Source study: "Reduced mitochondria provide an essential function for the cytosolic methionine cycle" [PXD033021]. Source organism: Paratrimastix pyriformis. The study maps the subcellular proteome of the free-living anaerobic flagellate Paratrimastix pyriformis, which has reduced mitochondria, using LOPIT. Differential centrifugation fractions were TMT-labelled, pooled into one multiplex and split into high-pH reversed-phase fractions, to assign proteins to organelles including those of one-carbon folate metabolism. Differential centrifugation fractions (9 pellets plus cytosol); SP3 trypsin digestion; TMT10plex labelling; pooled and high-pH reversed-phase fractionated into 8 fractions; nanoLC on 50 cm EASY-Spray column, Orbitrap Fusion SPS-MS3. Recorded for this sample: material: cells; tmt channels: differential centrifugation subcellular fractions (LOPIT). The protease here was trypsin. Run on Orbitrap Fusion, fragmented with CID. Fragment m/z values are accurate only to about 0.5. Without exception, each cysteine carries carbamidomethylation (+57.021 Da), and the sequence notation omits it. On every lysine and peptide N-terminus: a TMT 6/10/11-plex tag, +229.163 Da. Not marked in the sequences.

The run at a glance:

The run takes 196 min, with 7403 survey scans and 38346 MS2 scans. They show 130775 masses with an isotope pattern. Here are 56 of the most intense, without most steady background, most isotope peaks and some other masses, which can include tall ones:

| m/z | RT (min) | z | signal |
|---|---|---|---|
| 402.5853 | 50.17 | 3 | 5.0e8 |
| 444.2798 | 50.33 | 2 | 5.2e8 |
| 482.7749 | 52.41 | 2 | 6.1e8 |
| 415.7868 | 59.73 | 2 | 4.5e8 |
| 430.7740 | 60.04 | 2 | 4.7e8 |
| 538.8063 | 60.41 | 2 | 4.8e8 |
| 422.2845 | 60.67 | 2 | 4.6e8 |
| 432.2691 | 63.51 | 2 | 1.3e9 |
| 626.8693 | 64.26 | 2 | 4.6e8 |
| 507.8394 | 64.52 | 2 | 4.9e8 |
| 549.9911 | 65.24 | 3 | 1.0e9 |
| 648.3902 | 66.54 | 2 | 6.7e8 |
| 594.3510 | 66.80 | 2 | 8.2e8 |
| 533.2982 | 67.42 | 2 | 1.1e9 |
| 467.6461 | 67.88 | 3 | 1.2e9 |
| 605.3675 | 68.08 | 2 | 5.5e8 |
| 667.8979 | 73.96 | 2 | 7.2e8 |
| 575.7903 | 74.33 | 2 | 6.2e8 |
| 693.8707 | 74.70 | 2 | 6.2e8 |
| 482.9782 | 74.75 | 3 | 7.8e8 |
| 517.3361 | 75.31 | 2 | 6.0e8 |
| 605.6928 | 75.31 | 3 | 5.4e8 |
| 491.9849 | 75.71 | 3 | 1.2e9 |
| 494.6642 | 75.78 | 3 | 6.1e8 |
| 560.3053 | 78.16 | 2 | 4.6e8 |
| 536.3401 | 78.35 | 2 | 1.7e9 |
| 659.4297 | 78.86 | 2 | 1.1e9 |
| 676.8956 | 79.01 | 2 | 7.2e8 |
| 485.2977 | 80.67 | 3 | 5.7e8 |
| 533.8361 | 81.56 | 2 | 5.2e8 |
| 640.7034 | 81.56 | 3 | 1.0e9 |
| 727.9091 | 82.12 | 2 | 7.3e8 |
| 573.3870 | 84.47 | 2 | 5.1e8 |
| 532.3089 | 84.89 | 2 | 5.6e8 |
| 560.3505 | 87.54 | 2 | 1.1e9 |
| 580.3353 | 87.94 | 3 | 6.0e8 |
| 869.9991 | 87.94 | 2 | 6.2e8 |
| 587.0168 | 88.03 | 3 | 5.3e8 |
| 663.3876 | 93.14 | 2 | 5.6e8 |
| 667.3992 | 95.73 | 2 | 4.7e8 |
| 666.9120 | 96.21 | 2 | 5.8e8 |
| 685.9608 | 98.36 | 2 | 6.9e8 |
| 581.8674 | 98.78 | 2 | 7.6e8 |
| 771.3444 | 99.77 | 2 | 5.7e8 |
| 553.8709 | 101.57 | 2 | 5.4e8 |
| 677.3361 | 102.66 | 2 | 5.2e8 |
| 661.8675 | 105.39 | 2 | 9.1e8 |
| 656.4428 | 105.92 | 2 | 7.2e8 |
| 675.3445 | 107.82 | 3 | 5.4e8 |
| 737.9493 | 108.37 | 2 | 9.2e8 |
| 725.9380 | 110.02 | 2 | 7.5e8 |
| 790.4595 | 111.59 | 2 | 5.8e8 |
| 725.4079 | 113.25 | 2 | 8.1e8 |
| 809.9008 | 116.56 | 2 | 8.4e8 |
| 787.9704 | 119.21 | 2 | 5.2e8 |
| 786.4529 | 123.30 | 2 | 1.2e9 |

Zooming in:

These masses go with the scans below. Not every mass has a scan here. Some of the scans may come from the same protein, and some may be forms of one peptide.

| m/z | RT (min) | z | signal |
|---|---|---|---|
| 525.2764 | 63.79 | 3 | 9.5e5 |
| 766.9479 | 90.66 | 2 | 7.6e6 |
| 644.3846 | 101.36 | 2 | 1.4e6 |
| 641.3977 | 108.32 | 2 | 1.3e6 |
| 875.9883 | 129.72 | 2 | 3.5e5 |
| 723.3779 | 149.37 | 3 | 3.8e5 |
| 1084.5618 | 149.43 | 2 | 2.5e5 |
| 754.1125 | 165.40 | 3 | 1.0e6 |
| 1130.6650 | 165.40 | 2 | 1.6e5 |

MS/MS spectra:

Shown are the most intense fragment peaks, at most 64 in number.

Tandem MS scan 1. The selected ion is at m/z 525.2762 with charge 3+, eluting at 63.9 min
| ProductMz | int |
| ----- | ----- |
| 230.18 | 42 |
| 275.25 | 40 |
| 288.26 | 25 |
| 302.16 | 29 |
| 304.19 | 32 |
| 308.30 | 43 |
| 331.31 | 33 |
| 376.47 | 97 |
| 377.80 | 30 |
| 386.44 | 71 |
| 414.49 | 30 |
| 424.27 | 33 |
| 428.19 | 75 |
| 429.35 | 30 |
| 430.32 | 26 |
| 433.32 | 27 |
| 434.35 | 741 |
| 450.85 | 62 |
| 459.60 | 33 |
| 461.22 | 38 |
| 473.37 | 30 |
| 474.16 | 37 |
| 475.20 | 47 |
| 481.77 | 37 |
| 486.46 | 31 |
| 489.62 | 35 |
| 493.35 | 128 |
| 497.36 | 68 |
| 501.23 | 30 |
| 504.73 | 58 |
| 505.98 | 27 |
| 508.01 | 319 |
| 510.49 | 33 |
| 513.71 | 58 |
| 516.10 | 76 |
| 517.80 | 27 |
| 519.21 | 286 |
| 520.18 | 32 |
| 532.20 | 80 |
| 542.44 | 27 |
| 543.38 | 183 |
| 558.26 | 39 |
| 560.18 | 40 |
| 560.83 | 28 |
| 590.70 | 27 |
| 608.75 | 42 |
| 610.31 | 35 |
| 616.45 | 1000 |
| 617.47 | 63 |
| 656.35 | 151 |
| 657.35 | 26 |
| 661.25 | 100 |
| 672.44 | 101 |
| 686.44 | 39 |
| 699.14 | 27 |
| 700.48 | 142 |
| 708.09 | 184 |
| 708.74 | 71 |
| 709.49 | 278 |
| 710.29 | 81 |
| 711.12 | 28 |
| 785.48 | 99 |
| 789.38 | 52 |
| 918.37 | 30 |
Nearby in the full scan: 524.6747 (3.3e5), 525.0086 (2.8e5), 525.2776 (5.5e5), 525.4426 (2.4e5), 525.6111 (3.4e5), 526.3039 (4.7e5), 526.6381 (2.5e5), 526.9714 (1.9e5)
Labelled peaks: y3 475.20; y4 532.20; y5 661.25; y6 789.38; y7 918.37; b3 543.38; b4 656.35; b5 785.48; b10++ 700.48; y9-H2O+++ or y9-NH3+++ 376.47; prec-H2O+++ 519.21; b4 isotope 657.35
Hits:
1. AEIIEQEGYHR | 0.99
Protein: F-box domain-containing protein (PAPYR_10428, A0ABQ8U5X7)

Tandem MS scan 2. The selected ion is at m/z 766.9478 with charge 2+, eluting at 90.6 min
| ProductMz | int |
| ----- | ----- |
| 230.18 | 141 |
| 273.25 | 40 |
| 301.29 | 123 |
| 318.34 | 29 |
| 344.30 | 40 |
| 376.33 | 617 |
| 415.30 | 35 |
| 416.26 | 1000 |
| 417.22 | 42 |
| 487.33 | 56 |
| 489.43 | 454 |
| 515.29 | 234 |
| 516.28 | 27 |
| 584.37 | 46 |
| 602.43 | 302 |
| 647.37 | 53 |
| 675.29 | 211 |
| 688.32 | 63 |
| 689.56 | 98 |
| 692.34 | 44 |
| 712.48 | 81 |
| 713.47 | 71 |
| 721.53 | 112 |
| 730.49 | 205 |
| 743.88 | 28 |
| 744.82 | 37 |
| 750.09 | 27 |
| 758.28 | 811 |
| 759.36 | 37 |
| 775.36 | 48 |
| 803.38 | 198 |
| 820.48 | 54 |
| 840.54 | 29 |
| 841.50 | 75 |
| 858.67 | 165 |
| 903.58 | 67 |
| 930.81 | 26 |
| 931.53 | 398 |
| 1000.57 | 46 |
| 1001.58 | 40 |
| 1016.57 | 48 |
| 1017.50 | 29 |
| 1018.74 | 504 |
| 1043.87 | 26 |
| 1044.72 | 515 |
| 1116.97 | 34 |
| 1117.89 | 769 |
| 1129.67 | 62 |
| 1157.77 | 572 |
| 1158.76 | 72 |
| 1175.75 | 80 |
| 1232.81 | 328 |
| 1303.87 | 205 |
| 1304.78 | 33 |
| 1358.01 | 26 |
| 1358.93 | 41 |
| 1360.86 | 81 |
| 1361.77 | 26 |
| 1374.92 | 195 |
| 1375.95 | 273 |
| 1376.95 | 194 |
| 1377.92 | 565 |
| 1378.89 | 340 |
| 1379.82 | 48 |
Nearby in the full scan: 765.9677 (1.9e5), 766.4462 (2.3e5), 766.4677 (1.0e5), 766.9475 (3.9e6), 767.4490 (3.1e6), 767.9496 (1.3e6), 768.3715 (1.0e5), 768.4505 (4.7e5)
Labelled peaks: y1 376.33; y2 489.43; y3 602.43; y4 730.49; y5 858.67; y6 1018.74; y7 1117.89; y8 1232.81; b1 301.29; b2 416.26; b3 515.29; b4 675.29; b5 803.38; b6 931.53; b7 1044.72; b8 1157.77; y3-H2O 584.37; y4-H2O 712.48; y5-H2O 840.54; y5-NH3 841.50; y6-H2O 1000.57; a1 273.25; a3 487.33; a4 647.37; a6 903.58; a7 1016.57; a8 1129.67; prec-H2O++ 758.28; b2 isotope 417.22; b3 isotope 516.28; b8 isotope 1158.76
Hits:
1. ADVCQQLLK | 0.99
Protein: Actin-related protein 2/3 complex subunit 5 (PAPYR_9074, A0ABQ8UDB2)

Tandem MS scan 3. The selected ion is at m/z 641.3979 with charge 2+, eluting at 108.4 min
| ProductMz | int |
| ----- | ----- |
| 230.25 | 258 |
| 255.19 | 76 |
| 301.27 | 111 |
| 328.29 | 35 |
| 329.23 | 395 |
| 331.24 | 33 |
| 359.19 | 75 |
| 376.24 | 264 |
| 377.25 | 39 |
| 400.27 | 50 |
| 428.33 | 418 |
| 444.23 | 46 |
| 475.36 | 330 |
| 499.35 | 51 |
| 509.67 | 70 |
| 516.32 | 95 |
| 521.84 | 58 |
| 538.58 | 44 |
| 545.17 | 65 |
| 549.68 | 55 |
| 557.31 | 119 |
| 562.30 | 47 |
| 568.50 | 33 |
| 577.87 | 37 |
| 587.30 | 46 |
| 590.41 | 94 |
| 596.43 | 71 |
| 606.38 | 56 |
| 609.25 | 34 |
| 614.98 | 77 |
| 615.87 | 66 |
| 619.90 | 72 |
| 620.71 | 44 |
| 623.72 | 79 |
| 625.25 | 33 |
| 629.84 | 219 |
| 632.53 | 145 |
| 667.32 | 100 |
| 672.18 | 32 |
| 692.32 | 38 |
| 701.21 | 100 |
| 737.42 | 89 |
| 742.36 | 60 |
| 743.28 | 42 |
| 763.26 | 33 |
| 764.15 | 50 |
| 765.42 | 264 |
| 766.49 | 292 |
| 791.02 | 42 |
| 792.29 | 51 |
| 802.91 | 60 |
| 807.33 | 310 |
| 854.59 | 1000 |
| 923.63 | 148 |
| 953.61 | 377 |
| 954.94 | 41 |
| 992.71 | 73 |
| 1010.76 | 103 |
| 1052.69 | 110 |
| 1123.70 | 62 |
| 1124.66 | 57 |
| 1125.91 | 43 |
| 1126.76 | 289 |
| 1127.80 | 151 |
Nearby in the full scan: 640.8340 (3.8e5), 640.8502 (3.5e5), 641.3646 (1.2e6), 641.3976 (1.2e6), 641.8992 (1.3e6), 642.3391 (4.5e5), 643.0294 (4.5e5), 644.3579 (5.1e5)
Labelled peaks: y4 516.32; y8 854.59; y9 953.61; b1 329.23; b2 428.33; b4 596.43; b5 667.32; b6 766.49; b8 1010.76; y2-NH3 255.19; y4-NH3 499.35; b8-H2O 992.71; a1 301.27; a2 400.27; a4 568.50; prec-H2O++ 632.53
Hits:
1. VVPAAVPFPR | 0.85
Protein: F-box domain-containing protein (PAPYR_10428, A0ABQ8U5X7)

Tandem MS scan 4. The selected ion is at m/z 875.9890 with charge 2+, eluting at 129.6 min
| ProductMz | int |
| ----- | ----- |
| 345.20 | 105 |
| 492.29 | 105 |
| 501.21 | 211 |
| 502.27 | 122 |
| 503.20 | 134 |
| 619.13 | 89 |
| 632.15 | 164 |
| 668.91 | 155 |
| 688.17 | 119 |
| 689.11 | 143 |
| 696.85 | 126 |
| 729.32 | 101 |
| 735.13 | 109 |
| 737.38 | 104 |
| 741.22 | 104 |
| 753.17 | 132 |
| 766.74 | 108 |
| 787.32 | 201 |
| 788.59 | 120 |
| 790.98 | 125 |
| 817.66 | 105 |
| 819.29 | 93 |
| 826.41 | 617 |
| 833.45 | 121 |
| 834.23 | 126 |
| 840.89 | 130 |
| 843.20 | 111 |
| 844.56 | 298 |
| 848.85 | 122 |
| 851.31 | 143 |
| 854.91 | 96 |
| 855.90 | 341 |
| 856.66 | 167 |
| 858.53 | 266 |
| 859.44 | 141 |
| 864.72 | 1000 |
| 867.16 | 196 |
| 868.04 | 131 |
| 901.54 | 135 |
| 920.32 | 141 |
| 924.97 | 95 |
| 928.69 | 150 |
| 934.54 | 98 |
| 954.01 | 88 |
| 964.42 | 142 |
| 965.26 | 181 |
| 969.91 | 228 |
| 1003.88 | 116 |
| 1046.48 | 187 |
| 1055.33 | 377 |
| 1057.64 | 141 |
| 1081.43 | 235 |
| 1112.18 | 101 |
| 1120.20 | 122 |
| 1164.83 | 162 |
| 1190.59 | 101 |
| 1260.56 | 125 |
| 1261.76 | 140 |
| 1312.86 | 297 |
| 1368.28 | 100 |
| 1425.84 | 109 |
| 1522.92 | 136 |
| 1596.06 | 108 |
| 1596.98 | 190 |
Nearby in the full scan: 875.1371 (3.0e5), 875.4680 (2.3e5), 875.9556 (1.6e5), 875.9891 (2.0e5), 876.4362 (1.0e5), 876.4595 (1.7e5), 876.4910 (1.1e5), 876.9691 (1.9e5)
Labelled peaks: y7 688.17; y8 851.31; y9 964.42; b5 787.32; y8-NH3 834.23; prec-H2O++ 867.16
Hits:
1. PLFAELYGSGQLAR | 0.80
Protein: F-box domain-containing protein (PAPYR_10428, A0ABQ8U5X7), if the peptide is right

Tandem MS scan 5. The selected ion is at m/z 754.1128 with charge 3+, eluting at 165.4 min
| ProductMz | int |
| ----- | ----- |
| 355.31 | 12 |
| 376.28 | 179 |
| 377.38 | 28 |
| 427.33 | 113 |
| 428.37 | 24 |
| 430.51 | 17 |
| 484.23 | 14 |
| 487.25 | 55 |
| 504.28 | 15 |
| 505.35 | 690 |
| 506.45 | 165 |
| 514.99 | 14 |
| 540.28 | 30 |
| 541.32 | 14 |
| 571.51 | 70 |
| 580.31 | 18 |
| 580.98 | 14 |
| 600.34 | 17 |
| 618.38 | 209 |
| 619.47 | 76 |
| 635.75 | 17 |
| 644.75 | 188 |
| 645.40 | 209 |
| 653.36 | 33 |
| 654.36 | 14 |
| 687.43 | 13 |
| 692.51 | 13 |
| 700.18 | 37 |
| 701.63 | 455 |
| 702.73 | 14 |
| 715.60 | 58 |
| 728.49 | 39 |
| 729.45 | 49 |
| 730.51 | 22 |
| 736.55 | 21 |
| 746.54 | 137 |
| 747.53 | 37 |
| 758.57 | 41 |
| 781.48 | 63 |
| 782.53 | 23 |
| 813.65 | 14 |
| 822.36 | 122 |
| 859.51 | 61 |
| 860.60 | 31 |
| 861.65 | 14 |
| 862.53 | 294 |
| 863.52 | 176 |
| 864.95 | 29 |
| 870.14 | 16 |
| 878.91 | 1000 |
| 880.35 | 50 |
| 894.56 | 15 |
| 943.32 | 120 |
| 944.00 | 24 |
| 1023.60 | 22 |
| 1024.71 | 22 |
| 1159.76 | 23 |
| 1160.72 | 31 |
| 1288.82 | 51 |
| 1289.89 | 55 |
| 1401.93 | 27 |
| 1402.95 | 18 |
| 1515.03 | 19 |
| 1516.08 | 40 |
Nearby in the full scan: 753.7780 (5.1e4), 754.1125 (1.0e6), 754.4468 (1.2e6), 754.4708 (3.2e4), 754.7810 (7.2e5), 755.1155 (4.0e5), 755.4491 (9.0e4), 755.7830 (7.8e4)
Labelled peaks: y1 376.28; y2 505.35; y3 618.38; y4 746.54; y5 859.51; y10++ 700.18; b6 862.53; b9 1159.76; b10 1288.82; b10++ 644.75; b11 1401.93; b11++ 701.63; b13++ 822.36; b14++ 878.91; b15++ 943.32; y4-H2O 728.49; y4-NH3 729.45; b9-H2O++ 571.51; y1 isotope 377.38; y2 isotope 506.45; y3 isotope 619.47; y4-NH3 isotope 730.51; y4 isotope 747.53; y5 isotope 860.60; b6 isotope 863.52; b11 isotope 1402.95
Hits:
1. VTGDLFPSLEILQIEK | 0.99
Protein: F-box domain-containing protein (PAPYR_10428, A0ABQ8U5X7)

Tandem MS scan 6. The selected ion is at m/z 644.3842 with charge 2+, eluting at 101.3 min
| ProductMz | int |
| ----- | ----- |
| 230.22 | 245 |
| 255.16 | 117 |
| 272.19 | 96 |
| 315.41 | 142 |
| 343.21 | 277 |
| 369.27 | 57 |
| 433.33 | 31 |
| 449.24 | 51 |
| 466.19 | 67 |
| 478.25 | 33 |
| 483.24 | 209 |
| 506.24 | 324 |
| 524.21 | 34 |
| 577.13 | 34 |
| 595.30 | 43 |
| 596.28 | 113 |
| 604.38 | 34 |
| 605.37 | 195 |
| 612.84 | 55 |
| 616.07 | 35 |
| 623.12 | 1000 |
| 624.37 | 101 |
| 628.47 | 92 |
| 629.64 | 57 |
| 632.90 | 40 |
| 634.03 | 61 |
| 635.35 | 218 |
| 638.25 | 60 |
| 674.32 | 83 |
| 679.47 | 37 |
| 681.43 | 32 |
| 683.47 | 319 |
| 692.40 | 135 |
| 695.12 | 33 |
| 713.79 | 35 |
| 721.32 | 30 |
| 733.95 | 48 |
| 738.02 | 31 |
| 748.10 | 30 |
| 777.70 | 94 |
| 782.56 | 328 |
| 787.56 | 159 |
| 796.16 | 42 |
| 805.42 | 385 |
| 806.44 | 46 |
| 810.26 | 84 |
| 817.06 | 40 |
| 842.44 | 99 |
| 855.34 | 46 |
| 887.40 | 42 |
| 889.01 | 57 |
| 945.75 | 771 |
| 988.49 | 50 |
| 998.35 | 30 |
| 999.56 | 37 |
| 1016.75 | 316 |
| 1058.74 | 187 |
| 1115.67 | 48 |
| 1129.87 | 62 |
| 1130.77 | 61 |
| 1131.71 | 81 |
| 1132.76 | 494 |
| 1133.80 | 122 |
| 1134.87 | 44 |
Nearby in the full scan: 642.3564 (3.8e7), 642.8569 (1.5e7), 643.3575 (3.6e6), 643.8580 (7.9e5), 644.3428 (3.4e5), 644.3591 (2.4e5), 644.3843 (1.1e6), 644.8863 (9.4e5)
Labelled peaks: y2 272.19; y4 483.24; y5 596.28; y6 683.47; y7 782.56; y8 945.75; b1 343.21; b2 506.24; b3 605.37; b4 692.40; b5 805.42; b7 1016.75; y2-NH3 255.16; y3-NH3 369.27; y4-NH3 466.19; b4-H2O 674.32; b5-H2O 787.56; b7-NH3 999.56; a1 315.41; a2 478.25; prec-H2O++ 635.35; b5 isotope 806.44
Hits:
1. LYVSLPNPR | 0.99
Protein: F-box domain-containing protein (PAPYR_10428, A0ABQ8U5X7)

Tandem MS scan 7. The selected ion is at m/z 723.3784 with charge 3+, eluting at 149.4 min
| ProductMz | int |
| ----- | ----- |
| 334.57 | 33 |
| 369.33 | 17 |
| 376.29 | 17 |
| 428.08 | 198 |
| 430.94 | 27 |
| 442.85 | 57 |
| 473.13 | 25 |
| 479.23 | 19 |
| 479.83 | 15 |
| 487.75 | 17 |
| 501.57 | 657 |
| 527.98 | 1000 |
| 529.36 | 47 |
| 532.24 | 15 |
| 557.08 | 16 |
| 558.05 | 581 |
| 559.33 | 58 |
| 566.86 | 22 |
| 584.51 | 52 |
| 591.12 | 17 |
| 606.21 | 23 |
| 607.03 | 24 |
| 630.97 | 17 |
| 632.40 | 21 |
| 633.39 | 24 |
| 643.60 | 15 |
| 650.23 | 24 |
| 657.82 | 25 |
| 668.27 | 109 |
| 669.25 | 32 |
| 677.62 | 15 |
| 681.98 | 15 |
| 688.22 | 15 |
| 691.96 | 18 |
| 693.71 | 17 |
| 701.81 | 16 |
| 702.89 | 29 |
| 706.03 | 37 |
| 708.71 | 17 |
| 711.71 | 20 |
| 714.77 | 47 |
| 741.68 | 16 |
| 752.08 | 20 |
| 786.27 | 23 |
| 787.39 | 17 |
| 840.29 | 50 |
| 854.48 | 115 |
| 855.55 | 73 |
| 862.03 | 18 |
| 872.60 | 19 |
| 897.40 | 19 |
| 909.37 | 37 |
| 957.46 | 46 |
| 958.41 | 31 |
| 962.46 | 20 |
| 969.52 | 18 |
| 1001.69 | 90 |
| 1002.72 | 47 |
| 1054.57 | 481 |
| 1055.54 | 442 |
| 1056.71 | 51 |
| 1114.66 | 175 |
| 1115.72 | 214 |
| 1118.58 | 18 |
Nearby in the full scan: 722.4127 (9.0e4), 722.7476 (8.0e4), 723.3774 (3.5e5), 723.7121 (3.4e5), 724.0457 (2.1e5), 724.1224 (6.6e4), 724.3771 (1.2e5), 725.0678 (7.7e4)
Labelled peaks: y8++ 430.94; y9 957.46; y10 1054.57; y10++ 527.98; y11++ 584.51; y12++ 657.82; b6 668.27; b7 854.48; b7++ 428.08; b8 1001.69; b8++ 501.57; b9 1114.66; b9++ 558.05; b6 isotope 669.25; b7 isotope 855.55; y9 isotope 958.41; b8 isotope 1002.72
Hits:
1. AGGGPVWFLPPPGDIDMGR | 0.90
Protein: F-box domain-containing protein (PAPYR_10428, A0ABQ8U5X7)

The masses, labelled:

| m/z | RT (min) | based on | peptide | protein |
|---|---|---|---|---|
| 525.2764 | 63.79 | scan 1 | AEIIEQEGYHR | F-box domain-containing protein (A0ABQ8U5X7) |
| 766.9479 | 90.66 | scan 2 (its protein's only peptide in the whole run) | ADVCQQLLK | Actin-related protein 2/3 complex subunit 5 (A0ABQ8UDB2) (rests on one peptide) |
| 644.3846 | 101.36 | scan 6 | LYVSLPNPR | F-box domain-containing protein (A0ABQ8U5X7) |
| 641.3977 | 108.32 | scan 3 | VVPAAVPFPR | F-box domain-containing protein (A0ABQ8U5X7) |
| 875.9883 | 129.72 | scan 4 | PLFAELYGSGQLAR (uncertain) | F-box domain-containing protein (A0ABQ8U5X7), if the peptide is right |
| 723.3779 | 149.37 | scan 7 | AGGGPVWFLPPPGDIDMGR | F-box domain-containing protein (A0ABQ8U5X7) |
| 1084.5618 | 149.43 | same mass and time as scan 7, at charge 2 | AGGGPVWFLPPPGDIDMGR | F-box domain-containing protein (A0ABQ8U5X7) |
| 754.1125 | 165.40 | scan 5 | VTGDLFPSLEILQIEK | F-box domain-containing protein (A0ABQ8U5X7) |
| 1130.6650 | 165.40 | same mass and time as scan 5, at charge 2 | VTGDLFPSLEILQIEK | F-box domain-containing protein (A0ABQ8U5X7) |

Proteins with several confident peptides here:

- Scans 1, 3, 5, 6 and 7: 5 peptides of F-box domain-containing protein (PAPYR_10428, A0ABQ8U5X7). These scans cover residues 483-498, 516-525, 568-586, 691-699 and 1389-1399 of its 1430 residues. Scan 4 may belong here too.